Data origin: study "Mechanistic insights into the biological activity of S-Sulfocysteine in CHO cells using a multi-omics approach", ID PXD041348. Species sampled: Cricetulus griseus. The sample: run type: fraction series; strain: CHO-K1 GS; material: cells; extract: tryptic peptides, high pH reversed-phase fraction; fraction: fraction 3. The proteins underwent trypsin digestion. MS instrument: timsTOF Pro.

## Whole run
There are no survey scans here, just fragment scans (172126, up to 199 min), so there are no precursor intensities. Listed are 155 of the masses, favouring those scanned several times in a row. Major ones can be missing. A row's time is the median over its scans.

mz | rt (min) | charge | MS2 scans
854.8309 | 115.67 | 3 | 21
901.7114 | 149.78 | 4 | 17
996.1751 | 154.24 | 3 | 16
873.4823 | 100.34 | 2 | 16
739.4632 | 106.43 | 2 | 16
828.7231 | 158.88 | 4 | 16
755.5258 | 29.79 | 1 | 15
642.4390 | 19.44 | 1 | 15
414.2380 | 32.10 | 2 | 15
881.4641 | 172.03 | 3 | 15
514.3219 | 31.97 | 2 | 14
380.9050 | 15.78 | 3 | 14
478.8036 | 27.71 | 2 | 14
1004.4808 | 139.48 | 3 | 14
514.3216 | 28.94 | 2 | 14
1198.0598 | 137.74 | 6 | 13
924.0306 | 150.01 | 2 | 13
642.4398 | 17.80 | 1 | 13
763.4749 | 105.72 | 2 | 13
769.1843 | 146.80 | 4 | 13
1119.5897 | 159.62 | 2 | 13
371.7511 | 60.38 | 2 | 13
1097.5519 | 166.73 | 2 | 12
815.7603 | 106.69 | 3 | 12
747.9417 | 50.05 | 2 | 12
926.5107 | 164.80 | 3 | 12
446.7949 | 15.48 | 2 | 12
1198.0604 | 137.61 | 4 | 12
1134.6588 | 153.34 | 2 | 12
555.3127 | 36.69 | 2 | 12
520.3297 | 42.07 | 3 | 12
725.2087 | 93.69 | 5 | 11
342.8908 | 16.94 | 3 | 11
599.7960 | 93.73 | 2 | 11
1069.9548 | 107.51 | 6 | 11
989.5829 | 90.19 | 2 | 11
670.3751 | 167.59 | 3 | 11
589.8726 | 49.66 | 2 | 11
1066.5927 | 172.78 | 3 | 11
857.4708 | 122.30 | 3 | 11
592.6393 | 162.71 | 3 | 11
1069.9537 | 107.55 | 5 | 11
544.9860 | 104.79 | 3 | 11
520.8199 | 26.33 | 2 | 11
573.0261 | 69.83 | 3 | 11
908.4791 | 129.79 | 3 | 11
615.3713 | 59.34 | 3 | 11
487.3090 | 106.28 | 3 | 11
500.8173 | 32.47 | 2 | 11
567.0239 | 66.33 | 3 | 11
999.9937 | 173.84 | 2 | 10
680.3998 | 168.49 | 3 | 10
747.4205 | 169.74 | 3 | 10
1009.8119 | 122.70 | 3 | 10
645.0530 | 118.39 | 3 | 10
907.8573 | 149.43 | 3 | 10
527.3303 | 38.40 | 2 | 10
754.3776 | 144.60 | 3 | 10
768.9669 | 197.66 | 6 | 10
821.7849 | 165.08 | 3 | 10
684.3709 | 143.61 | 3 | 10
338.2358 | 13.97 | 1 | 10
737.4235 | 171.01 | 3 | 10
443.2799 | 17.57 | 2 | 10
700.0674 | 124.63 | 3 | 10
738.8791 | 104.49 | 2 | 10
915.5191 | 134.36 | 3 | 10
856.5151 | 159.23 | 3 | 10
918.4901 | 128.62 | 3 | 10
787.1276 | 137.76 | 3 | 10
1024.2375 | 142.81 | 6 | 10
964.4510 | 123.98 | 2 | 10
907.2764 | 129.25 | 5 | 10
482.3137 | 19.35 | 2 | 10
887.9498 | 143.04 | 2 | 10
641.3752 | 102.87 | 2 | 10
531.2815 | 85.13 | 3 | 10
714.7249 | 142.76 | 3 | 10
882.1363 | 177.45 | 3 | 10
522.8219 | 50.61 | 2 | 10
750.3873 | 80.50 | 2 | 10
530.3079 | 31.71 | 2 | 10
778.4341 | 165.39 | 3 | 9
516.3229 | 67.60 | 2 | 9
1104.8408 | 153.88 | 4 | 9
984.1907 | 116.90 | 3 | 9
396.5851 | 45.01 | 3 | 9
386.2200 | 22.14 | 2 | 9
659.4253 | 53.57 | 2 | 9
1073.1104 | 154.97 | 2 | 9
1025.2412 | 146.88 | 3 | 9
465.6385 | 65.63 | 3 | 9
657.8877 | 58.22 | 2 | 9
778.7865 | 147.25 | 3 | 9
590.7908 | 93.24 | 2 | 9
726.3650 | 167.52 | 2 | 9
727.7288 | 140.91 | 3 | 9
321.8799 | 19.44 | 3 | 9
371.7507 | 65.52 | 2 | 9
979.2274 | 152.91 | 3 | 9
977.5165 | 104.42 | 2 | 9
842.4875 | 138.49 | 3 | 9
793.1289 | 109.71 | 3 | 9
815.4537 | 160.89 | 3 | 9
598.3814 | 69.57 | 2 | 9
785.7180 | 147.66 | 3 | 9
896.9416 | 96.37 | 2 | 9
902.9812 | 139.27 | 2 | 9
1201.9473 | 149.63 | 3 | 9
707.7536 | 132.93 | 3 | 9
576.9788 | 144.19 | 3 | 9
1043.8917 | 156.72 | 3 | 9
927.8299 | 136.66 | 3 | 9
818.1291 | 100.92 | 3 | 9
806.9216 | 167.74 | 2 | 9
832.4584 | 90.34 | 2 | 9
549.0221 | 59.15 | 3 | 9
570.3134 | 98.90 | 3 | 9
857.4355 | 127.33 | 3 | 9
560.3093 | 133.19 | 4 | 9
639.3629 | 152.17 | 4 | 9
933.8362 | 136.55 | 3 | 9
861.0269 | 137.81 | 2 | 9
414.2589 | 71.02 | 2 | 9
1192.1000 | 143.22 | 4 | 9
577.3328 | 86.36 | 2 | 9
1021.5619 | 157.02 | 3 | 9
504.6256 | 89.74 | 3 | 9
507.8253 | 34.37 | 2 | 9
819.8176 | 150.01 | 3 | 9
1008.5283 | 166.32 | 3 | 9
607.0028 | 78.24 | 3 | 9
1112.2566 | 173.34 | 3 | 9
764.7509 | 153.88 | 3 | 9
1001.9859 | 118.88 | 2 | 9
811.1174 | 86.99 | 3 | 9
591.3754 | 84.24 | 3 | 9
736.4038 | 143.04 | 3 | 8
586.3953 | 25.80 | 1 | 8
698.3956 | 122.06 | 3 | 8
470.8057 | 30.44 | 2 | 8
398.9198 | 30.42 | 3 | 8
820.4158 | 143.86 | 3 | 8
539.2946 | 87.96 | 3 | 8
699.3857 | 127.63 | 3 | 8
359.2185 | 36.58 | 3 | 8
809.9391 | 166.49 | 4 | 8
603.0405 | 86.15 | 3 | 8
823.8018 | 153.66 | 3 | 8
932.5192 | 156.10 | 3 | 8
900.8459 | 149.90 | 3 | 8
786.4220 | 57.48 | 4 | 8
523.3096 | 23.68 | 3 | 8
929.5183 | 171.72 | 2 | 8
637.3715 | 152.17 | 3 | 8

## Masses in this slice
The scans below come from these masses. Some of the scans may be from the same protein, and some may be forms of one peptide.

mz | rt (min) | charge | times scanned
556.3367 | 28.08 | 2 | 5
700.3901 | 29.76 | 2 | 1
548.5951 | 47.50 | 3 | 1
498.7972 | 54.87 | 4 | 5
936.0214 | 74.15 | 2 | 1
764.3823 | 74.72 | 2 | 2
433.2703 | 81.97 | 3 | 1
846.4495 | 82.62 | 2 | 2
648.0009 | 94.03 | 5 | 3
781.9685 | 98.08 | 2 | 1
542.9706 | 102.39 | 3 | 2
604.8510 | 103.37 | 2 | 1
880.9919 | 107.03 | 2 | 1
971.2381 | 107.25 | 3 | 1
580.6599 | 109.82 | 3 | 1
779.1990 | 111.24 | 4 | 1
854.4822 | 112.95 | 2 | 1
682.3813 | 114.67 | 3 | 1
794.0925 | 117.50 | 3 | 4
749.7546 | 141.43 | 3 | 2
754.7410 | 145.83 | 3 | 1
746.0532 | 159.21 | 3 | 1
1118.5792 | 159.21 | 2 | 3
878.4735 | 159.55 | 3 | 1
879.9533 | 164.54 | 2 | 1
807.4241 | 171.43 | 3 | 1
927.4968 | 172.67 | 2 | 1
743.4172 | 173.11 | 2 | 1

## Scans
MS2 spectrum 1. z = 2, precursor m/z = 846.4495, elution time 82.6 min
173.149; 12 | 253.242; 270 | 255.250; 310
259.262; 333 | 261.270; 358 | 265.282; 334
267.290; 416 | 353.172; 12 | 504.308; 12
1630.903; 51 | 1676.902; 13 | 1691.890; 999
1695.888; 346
Top candidate: (+304.21)-AGAMTSAMSEK(+304.21), probability 60%
Annotation: 504.31 b3, 1691.89 p

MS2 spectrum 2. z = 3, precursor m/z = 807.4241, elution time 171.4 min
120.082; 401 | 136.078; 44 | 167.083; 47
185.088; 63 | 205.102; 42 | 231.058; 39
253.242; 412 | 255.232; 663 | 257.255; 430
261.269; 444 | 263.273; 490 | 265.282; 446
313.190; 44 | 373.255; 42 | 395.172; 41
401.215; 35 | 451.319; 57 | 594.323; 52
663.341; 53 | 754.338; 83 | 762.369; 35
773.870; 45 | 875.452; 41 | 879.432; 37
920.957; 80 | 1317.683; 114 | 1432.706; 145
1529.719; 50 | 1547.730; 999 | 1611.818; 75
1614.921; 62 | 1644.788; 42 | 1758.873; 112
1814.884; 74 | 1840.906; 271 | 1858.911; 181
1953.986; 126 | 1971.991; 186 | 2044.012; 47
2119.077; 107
Top candidate: (+304.21)-SSDC(+57.02)MK(+304.21)DDPLTLFVAL, probability 99%
Annotation: 754.34 b4, 1317.68 b6, 1432.71 b7, 1547.73 b8, 1644.79 b9, 879.43 b10^2, 1858.91 b11, 1971.99 b12, 2119.08 b13, 1529.72 b8-H2O, 1840.91 b11-H2O, 920.96 b11-H2O^2, 1953.99 b12-H2O, 120.08 imm. F

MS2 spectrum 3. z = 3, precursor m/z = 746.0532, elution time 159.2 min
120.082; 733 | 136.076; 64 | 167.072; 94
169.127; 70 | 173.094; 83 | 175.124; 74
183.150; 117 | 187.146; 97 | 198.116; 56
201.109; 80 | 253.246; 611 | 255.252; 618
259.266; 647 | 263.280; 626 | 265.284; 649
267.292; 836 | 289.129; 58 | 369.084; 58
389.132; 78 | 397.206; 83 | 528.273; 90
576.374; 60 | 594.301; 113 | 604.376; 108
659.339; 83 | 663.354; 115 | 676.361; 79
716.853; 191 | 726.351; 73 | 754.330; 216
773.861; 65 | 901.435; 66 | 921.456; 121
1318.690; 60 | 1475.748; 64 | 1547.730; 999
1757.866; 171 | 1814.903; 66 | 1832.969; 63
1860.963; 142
Top candidate: (+304.21)-SSDC(+57.02)MK(+304.21)DDPLTLFV, probability 80%
Annotation: 594.30 b3, 754.33 b4, 659.34 b6^2, 716.85 b7^2, 1547.73 b8, 1757.87 b10, 921.46 b11-NH3^2, 120.08 imm. F

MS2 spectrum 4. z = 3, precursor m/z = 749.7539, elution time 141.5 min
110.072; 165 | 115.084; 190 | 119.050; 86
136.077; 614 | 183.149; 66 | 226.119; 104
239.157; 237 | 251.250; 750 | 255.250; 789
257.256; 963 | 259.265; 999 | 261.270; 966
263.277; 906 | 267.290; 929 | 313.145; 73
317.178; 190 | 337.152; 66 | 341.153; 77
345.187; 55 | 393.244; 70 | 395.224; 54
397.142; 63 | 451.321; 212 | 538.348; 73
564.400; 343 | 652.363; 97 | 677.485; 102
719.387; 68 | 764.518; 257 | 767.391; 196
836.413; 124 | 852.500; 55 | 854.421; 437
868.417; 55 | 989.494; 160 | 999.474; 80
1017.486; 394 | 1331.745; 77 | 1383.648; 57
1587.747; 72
Top candidate: (+304.21)-AFEDSYPQLQSIIK(+304.21), probability 99%
Annotation: 451.32 y1, 564.40 y2, 677.49 y3, 764.52 y4, 652.36 b3, 767.39 b4, 854.42 b5, 1017.49 b6, 836.41 b5-H2O, 999.47 b6-H2O, 989.49 a6, 136.08 imm. Y

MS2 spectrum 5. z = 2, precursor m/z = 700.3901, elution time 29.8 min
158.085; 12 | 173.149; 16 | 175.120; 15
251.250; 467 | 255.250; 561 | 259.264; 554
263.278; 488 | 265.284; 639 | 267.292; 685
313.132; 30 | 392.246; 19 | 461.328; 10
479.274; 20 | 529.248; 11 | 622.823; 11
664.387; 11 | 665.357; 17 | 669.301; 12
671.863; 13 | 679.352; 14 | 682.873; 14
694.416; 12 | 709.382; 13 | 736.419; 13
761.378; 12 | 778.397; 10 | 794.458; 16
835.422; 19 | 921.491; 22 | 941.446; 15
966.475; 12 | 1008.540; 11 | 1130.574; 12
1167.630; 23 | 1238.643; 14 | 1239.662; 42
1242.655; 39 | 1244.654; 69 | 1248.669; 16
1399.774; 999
Top candidate: (+304.21)-SSGGAGGGGGK(+304.21), probability 90%
Annotation: 736.42 y6, 921.49 y9, 1008.54 y10, 392.25 b1, 479.27 b2, 778.40 b7, 835.42 b8, 1399.77 p

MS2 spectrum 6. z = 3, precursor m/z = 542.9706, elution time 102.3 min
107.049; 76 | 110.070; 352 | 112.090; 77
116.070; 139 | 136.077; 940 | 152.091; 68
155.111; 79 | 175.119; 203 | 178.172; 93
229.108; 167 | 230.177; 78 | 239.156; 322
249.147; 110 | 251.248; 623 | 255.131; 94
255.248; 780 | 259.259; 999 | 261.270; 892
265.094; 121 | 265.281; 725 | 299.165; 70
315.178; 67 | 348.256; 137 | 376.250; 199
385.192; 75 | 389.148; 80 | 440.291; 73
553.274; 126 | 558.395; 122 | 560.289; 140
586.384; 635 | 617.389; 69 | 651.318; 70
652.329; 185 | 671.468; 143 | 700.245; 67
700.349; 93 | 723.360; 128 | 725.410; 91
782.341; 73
Top candidate: (+304.21)-APLLVLC(+57.02)EDHR, probability 45%
Annotation: 175.12 y1, 376.25 b1, 586.38 b3, 348.26 a1, 558.40 a3, 110.07 imm. H

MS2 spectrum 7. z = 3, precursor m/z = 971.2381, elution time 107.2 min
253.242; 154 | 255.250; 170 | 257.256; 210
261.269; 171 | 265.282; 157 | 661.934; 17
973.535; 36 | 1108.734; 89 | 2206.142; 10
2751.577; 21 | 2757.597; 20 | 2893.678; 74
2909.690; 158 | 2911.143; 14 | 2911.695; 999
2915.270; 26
Top candidate: (+304.21)-LLNGPDVETGTSTTIPQK(+304.21)K(+304.21), probability 60%
Annotation: 1108.73 y4, 661.93 y6^2, 2911.70 p

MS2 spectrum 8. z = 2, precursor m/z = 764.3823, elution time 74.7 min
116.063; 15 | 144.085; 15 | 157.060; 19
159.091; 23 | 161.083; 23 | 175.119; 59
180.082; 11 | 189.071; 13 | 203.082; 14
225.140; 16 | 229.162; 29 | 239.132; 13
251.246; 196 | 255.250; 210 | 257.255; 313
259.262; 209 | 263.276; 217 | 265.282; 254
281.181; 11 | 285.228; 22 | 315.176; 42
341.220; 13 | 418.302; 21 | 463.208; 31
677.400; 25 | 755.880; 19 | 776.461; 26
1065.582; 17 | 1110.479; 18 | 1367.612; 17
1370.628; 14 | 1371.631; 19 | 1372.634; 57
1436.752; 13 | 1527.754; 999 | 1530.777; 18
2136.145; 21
Top candidate: (+304.21)-LGMAVSSDQC(+57.02)R, probability 90%
Annotation: 175.12 y1, 463.21 y3, 1110.48 y10, 418.30 b1, 677.40 b4, 776.46 b5, 755.88 p-NH3^2, 1527.75 p

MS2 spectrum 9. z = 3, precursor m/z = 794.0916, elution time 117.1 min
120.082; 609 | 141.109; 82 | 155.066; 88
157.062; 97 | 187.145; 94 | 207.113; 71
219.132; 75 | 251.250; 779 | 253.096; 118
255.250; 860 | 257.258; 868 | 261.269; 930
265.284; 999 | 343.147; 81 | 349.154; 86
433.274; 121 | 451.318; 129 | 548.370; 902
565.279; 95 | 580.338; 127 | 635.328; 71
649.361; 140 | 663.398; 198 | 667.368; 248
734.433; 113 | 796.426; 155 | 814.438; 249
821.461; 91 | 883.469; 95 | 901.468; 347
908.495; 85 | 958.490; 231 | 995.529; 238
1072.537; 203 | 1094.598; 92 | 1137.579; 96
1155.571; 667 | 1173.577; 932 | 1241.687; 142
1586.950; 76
Top candidate: (+304.21)-QFSFSGNTLVSSSADPK(+304.21), probability 99%
Annotation: 451.32 y1, 548.37 y2, 663.40 y3, 734.43 y4, 821.46 y5, 908.50 y6, 995.53 y7, 1094.60 y8, 433.27 b1, 580.34 b2, 667.37 b3, 814.44 b4, 901.47 b5, 958.49 b6, 1072.54 b7, 1173.58 b8, 649.36 b3-H2O, 796.43 b4-H2O, 1155.57 b8-H2O, 120.08 imm. F

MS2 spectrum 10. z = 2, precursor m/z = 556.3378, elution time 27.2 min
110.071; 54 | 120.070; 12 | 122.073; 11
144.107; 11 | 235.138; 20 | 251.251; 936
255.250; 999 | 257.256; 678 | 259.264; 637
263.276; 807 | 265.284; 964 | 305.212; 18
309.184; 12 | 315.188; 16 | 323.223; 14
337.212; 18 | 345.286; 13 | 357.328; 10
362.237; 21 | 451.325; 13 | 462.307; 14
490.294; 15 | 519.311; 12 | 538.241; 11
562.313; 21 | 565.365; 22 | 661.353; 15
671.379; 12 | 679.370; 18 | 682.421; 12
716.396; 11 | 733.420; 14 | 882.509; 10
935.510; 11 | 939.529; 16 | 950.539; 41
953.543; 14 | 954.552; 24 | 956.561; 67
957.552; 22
Top candidate: unassigned

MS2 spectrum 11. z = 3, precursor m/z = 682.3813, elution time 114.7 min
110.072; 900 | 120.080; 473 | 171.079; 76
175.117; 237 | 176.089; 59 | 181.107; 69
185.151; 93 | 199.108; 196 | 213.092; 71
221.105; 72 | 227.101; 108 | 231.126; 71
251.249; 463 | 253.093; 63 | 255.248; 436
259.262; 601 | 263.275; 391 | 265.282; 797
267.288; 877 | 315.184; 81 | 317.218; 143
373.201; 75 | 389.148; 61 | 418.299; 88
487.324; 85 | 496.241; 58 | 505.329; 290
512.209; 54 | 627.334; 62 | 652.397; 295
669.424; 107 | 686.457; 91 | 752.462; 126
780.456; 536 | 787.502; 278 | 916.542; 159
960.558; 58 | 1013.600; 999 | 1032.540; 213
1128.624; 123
Top candidate: (+304.21)-LSFQHDPETSVLIVR, probability 99%
Annotation: 175.12 y1, 686.46 y6, 787.50 y7, 916.54 y8, 1013.60 y9, 1128.62 y10, 418.30 b1, 505.33 b2, 652.40 b3, 780.46 b4, 1032.54 b6, 669.42 y6-NH3, 487.32 b2-H2O, 752.46 a4, 199.11 int. PE-CO, 227.10 int. PE, 253.09 int. HD, 627.33 int. PETSVL, 110.07 imm. H, 120.08 imm. F

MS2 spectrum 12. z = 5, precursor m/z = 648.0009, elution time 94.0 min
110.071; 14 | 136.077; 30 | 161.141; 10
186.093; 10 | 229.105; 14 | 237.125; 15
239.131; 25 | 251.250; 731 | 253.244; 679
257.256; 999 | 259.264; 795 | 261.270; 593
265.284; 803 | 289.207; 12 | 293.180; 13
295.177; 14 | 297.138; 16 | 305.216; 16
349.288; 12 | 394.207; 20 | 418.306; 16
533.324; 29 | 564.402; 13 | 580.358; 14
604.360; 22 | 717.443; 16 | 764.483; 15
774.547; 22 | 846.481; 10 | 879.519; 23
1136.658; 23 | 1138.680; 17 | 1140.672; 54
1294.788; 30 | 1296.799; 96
Top candidate: unknown

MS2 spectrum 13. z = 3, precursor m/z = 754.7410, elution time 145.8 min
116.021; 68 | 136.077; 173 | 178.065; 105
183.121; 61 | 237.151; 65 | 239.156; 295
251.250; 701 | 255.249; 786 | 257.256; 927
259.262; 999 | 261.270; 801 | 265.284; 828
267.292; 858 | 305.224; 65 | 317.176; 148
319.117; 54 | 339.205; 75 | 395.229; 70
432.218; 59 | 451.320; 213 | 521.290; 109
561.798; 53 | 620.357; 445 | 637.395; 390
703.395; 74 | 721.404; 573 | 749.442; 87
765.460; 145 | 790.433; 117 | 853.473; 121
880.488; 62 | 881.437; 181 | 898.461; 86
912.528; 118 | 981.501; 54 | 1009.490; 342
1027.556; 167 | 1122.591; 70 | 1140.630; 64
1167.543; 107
Top candidate: (+304.21)-SEVTC(+57.02)QLIDFQWK(+304.21), probability 99%
Annotation: 451.32 y1, 637.40 y2, 765.46 y3, 912.53 y4, 1027.56 y5, 1140.63 y6, 521.29 b2, 620.36 b3, 721.40 b4, 881.44 b5, 1009.49 b6, 1122.59 b7, 703.40 b4-H2O, 981.50 a6

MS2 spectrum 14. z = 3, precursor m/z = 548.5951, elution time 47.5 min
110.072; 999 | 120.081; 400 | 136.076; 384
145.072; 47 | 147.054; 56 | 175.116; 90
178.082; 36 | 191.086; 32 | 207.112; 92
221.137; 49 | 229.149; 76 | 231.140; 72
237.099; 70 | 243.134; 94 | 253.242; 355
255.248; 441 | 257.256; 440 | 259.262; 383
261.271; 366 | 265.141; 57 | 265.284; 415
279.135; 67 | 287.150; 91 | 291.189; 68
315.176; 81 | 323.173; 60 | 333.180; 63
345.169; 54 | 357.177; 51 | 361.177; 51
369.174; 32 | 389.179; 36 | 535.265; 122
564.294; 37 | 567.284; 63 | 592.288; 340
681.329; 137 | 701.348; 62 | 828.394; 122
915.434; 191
Top candidate: (+304.21)-DDGHSFNYQTR, probability 99%
Annotation: 175.12 y1, 567.28 y4, 681.33 y5, 828.39 y6, 915.43 y7, 535.27 b2, 592.29 b3, 564.29 a3, 110.07 imm. H, 120.08 imm. F, 136.08 imm. Y

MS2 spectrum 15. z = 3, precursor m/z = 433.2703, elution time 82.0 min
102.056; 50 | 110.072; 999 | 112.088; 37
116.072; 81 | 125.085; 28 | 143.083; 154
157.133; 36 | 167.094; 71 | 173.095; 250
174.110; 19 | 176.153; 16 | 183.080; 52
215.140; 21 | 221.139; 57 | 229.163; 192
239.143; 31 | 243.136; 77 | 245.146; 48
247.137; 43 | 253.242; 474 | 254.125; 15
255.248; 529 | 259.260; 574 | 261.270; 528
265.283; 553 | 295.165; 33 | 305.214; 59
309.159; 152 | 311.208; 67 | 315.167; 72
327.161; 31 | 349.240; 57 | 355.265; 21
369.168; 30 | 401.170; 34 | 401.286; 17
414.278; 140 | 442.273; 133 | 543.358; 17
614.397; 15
Top candidate: (+304.21)-HLEAAALLR, probability 95%
Annotation: 401.29 y3, 543.36 y5, 614.40 y6, 442.27 b1, 414.28 a1, 102.06 imm. E, 110.07 imm. H, 112.09 imm. R-NH3, 305.21 cleaved tag

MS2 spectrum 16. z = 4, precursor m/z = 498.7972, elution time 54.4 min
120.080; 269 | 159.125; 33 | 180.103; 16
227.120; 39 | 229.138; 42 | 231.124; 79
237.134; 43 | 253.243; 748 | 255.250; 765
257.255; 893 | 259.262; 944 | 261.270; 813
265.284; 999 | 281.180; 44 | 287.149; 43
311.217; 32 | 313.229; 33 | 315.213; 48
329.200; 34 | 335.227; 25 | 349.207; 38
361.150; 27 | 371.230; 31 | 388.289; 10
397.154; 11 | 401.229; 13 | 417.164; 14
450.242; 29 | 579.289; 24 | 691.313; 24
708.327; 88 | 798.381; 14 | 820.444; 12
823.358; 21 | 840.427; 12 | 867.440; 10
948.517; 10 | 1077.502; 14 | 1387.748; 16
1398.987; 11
Top candidate: (+304.21)-K(+304.21)K(+304.21)DEEFQR, probability 90%
Annotation: 450.24 y3, 579.29 y4, 708.33 y5, 823.36 y6, 691.31 y5-NH3, 120.08 imm. F

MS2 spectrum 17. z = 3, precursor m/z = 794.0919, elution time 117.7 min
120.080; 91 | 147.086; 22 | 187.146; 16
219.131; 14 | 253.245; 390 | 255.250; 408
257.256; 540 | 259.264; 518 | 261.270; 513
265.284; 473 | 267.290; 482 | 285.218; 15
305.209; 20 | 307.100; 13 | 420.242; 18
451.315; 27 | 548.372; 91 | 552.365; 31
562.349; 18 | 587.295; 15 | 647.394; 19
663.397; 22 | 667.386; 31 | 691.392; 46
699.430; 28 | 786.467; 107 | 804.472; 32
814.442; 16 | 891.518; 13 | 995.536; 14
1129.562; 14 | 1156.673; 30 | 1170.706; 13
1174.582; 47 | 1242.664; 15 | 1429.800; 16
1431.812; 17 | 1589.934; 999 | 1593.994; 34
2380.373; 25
Same precursor as scan 9. Recurring here: that scan's b4, y1, y2, y3 and y7.
Top candidate: (+304.21)-QFSFSGNTLVSSSADPK(+304.21), probability 90%
Annotation: 451.32 y1, 548.37 y2, 663.40 y3, 995.54 y7, 667.39 b3, 814.44 b4, 120.08 imm. F

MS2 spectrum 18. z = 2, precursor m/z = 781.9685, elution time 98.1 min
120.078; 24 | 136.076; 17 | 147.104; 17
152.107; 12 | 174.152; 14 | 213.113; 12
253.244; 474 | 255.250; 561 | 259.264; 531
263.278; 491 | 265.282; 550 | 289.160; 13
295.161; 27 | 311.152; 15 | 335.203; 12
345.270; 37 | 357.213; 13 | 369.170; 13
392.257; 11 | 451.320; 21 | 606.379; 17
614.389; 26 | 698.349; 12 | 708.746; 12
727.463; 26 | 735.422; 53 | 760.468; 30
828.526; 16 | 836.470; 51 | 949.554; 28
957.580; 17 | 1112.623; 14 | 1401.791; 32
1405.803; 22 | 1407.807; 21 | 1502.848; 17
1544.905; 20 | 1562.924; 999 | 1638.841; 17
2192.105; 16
Top candidate: (+304.21)-SLTETIYK(+304.21), probability 90%
Annotation: 451.32 y1, 614.39 y2, 727.46 y3, 606.38 b3, 735.42 b4, 836.47 b5, 949.55 b6, 1112.62 b7, 1562.92 p, 136.08 imm. Y

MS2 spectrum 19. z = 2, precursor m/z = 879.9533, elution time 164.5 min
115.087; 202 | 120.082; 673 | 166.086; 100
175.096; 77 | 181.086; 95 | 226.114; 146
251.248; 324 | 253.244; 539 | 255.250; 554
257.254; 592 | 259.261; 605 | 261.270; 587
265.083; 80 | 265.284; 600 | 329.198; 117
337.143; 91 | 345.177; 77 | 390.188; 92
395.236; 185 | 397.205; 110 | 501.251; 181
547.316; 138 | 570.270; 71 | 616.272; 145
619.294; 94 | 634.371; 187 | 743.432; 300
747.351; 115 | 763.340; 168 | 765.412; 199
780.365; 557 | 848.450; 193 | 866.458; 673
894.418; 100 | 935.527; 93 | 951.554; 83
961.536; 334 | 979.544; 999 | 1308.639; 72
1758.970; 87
Top candidate: (+304.21)-SIEMTIPQFQNF, probability 85%
Annotation: 166.09 y1, 780.37 y6, 634.37 b3, 765.41 b4, 866.46 b5, 979.54 b6, 763.34 y6-NH3, 848.45 b5-H2O, 961.54 b6-H2O, 951.55 a6, 120.08 imm. F

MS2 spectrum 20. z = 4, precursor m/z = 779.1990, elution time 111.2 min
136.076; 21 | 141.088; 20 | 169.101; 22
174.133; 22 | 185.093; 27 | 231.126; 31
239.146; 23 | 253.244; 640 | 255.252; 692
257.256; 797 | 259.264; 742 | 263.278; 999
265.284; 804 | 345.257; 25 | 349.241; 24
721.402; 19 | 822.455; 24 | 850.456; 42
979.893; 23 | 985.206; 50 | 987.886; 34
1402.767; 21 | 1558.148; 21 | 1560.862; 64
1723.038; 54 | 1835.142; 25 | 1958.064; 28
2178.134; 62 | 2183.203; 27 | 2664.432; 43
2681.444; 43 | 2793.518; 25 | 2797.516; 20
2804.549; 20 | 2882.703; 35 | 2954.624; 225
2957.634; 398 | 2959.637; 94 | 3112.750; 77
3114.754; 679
Top candidate: no confident match

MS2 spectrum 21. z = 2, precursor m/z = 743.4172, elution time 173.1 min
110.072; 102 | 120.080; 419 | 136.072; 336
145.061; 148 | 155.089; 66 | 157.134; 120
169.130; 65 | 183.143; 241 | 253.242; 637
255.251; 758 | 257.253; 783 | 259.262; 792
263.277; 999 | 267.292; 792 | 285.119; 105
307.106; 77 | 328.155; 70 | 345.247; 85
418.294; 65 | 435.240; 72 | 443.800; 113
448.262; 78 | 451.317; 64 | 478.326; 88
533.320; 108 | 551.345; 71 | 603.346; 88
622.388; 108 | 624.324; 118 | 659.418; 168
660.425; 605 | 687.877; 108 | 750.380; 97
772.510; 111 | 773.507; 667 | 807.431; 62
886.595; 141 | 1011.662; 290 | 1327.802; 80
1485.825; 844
Top candidate: unknown

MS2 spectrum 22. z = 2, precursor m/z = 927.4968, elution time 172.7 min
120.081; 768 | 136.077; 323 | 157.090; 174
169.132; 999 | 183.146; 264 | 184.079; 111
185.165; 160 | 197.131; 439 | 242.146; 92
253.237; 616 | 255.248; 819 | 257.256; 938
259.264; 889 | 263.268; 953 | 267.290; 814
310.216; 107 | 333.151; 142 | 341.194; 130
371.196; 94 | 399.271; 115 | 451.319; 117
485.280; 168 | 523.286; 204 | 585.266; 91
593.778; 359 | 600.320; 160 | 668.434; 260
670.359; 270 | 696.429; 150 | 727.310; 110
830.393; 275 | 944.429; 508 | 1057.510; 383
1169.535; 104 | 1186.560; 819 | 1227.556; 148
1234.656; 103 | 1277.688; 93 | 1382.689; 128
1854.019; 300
Top candidate: (+304.21)-SMFC(+57.02)NLEPVLVQL, probability 99%
Annotation: 668.43 y6, 523.29 b2, 670.36 b3, 830.39 b4, 944.43 b5, 1057.51 b6, 1186.56 b7, 1382.69 b9, 1169.54 b7-NH3, 120.08 imm. F

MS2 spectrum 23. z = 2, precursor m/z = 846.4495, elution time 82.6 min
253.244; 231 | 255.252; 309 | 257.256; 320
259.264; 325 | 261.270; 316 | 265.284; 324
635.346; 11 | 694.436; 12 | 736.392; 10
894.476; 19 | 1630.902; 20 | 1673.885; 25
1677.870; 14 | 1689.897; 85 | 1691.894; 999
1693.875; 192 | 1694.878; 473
Top candidate: (+304.21)-AGAMTSAMSEK(+304.21), probability 90%
Annotation: 635.35 b4, 736.39 b5, 894.48 b7, 1691.89 p

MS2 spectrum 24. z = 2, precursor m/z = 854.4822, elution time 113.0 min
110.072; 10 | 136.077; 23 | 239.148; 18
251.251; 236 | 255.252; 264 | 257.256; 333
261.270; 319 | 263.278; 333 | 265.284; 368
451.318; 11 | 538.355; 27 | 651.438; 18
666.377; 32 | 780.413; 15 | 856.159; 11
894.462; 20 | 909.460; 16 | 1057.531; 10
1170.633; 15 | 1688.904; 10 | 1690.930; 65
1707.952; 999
Top candidate: (+304.21)-DFVNNYLSK(+304.21), probability 90%
Annotation: 451.32 y1, 538.36 y2, 651.44 y3, 666.38 b3, 780.41 b4, 894.46 b5, 1057.53 b6, 1170.63 b7, 1707.95 p, 136.08 imm. Y

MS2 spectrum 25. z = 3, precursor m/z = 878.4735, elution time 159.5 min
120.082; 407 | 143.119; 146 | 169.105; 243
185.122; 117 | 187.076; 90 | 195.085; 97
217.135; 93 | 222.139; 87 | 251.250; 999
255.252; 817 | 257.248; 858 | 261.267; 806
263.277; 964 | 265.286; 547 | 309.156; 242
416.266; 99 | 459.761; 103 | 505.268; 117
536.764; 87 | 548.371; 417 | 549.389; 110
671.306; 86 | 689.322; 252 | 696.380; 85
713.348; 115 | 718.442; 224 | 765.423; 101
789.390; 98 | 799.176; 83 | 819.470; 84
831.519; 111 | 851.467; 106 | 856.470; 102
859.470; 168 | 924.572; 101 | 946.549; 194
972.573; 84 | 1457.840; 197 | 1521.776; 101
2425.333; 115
Top candidate: (+304.21)-VNSLLDGTFSAEMLSSEPK(+304.21), probability 90%
Annotation: 548.37 y2, 851.47 y5, 718.44 b4, 831.52 b5, 946.55 b6, 1521.78 b12-NH3, 120.08 imm. F

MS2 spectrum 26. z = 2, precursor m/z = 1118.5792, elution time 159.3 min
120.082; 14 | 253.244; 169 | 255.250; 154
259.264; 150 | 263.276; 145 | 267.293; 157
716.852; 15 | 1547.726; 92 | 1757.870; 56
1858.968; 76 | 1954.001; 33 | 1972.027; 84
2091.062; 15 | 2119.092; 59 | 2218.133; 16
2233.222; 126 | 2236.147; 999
Relative to scan 2, the neutral mass is about 184.11 Da lighter. Recurring here: scan 2's b8, b12 and b13.
Top candidate: (+304.21)-SSDC(+57.02)MK(+304.21)DDPLTLFV, probability 90%
Annotation: 716.85 b7^2, 1547.73 b8, 1757.87 b10, 1972.03 b12, 2119.09 b13, 1954.00 b12-H2O, 2091.06 a13, 2236.15 p, 120.08 imm. F

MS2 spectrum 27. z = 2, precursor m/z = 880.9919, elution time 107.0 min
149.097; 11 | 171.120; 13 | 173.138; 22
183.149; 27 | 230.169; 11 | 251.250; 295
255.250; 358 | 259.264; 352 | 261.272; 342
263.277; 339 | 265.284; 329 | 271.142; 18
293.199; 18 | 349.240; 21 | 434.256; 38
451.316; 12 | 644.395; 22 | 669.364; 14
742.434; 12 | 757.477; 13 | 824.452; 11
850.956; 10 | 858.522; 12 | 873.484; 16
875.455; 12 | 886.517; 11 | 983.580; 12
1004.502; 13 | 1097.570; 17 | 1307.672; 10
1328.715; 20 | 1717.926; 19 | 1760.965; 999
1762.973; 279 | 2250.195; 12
Top candidate: (+304.21)-EPLLEC(+57.02)YTK(+304.21), probability 90%
Annotation: 451.32 y1, 875.46 y4, 1004.50 y5, 434.26 b1, 644.40 b3, 757.48 b4, 886.52 b5, 858.52 a5, 1760.97 p

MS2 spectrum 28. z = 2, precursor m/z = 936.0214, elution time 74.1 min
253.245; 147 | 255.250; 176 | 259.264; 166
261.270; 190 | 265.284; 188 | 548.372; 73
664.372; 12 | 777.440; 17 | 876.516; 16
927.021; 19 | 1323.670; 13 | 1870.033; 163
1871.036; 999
Top candidate: (+304.21)-SGNTLVSSSADPK(+304.21), probability 90%
Annotation: 548.37 y2, 777.44 b5, 876.52 b6, 1323.67 b11, 927.02 p-H2O^2, 1871.04 p

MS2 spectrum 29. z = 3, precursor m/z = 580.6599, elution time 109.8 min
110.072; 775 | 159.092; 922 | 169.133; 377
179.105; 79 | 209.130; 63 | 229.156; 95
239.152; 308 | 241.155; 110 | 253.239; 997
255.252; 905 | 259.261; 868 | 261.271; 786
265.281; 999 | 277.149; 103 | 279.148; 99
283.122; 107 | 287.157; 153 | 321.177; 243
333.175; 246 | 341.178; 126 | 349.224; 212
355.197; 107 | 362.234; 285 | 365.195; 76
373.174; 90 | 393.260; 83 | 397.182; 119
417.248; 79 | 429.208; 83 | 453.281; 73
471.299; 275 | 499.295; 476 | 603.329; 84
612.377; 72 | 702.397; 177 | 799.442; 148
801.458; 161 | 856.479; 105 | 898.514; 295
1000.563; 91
Top candidate: (+304.21)-GHLETPVWIERV, probability 99%
Annotation: 702.40 y5, 801.46 y6, 898.51 y7, 362.23 b1, 499.30 b2, 612.38 b3, 471.30 a2, 110.07 imm. H, 159.09 imm. W

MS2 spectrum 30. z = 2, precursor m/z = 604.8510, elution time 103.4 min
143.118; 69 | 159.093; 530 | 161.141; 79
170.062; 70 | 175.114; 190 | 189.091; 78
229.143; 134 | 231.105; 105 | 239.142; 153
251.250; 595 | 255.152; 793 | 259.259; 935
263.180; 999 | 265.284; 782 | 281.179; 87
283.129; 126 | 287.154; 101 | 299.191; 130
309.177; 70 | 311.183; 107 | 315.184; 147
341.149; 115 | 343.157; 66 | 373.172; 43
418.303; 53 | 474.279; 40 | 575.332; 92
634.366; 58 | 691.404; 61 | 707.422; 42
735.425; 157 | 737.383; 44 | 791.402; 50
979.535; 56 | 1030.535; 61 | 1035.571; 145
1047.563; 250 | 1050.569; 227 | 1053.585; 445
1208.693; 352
Top candidate: (+304.21)-LSETWLR, probability 85%
Annotation: 474.28 y3, 575.33 y4, 791.40 y6, 418.30 b1, 634.37 b3, 735.43 b4, 707.42 a4, 1208.69 p, 159.09 imm. W

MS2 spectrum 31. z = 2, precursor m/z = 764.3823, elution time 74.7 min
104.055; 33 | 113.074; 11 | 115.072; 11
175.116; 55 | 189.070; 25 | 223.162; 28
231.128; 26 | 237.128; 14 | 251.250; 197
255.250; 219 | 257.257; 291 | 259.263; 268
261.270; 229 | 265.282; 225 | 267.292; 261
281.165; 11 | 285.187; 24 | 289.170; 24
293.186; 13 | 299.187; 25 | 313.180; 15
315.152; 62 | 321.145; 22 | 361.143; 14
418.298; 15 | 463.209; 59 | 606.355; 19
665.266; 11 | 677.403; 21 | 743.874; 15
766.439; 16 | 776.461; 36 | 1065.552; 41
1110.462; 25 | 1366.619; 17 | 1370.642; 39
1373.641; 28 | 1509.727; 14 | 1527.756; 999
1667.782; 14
The same precursor as scan 8 and at about the same time. Recurring here: scan 8's b1, b4, b5, y1, y3 and y10.
Top candidate: (+304.21)-LGMAVSSDQC(+57.02)R, probability 90%
Annotation: 175.12 y1, 463.21 y3, 665.27 y5, 1110.46 y10, 418.30 b1, 606.36 b3, 677.40 b4, 776.46 b5, 1065.55 b8, 1527.76 p, 104.06 imm. M

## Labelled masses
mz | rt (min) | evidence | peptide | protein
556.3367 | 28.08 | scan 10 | not assigned | -
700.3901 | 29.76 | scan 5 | (+304.21)-SSGGAGGGGGK(+304.21) | Afg3l2
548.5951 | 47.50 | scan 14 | (+304.21)-DDGHSFNYQTR | Ganab
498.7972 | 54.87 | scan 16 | (+304.21)-K(+304.21)K(+304.21)DEEFQR | Tmem165
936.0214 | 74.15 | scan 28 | (+304.21)-SGNTLVSSSADPK(+304.21) | Ganab
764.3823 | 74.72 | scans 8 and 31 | (+304.21)-LGMAVSSDQC(+57.02)R | Commd6
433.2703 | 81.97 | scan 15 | (+304.21)-HLEAAALLR | Trmt6
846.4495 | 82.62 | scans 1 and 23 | (+304.21)-AGAMTSAMSEK(+304.21) | VPS35 endosomal protein-sorting factor-like (A0A8C2MYP2)
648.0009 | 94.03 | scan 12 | not assigned | -
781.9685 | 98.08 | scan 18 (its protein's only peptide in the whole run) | (+304.21)-SLTETIYK(+304.21) | Mepce (rests on one peptide)
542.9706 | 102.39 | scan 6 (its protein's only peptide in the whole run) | (+304.21)-APLLVLC(+57.02)EDHR (only a guess) | Ehmt1, if the peptide is right (rests on one peptide)
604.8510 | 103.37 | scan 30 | (+304.21)-LSETWLR | Trmt6
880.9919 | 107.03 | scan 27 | (+304.21)-EPLLEC(+57.02)YTK(+304.21) | Trmt6
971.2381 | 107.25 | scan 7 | (+304.21)-LLNGPDVETGTSTTIPQK(+304.21)K(+304.21) (uncertain) | Tmem165, if the peptide is right
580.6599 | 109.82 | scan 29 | (+304.21)-GHLETPVWIERV | Ganab
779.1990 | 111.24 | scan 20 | not assigned | -
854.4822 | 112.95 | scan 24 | (+304.21)-DFVNNYLSK(+304.21) | Afg3l2
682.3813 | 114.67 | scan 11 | (+304.21)-LSFQHDPETSVLIVR | Ganab
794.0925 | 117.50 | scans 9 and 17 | (+304.21)-QFSFSGNTLVSSSADPK(+304.21) | Ganab
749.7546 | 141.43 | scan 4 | (+304.21)-AFEDSYPQLQSIIK(+304.21) | VPS35 endosomal protein-sorting factor-like (A0A8C2MYP2)
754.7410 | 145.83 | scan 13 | (+304.21)-SEVTC(+57.02)QLIDFQWK(+304.21) | Commd6
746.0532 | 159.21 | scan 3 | (+304.21)-SSDC(+57.02)MK(+304.21)DDPLTLFV (uncertain) | Ganab, if the peptide is right
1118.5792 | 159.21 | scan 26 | (+304.21)-SSDC(+57.02)MK(+304.21)DDPLTLFV | Ganab
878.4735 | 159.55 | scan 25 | (+304.21)-VNSLLDGTFSAEMLSSEPK(+304.21) | Trmt6
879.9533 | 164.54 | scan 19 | (+304.21)-SIEMTIPQFQNF | Commd6
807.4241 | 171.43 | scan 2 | (+304.21)-SSDC(+57.02)MK(+304.21)DDPLTLFVAL | Ganab
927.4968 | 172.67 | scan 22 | (+304.21)-SMFC(+57.02)NLEPVLVQL | VPS35 endosomal protein-sorting factor-like (A0A8C2MYP2)
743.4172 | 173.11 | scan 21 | not assigned | -

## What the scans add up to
- Scans 2, 9, 11, 14, 17, 26, 28 and 29: 7 peptides of Neutral alpha-glucosidase AB (Ganab, A0A8C2MU62). These scans cover residues 841-856, 869-879, 886-914 and 937-951 of its 966 residues. Scan 3 may belong here too.
- Scans 4, 22 and 23: 3 peptides of VPS35 endosomal protein-sorting factor-like (A0A8C2MYP2). These scans cover residues 190-200, 581-594 and 705-717 of its 1015 residues. Scan 1 may belong here too.
- Scans 5 and 24: 2 peptides of AFG3-like protein 2 isoform X2 (Afg3l2, A0A9J7JHN4). These scans cover residues 105-115 and 172-180 of its 801 residues.
- Scans 8, 13, 19 and 31: 3 peptides of COMM domain-containing protein 6 (Commd6, A0A8C2MZI9). These scans cover residues 15-38 and 62-73 of its 87 residues.
- Scans 15, 25, 27 and 30: 4 peptides of tRNA (adenine(58)-N(1))-methyltransferase non-catalytic subunit TRM6 (Trmt6, G3GSC9). These scans cover residues 262-280, 356-364, 404-412 and 424-430 of its 496 residues.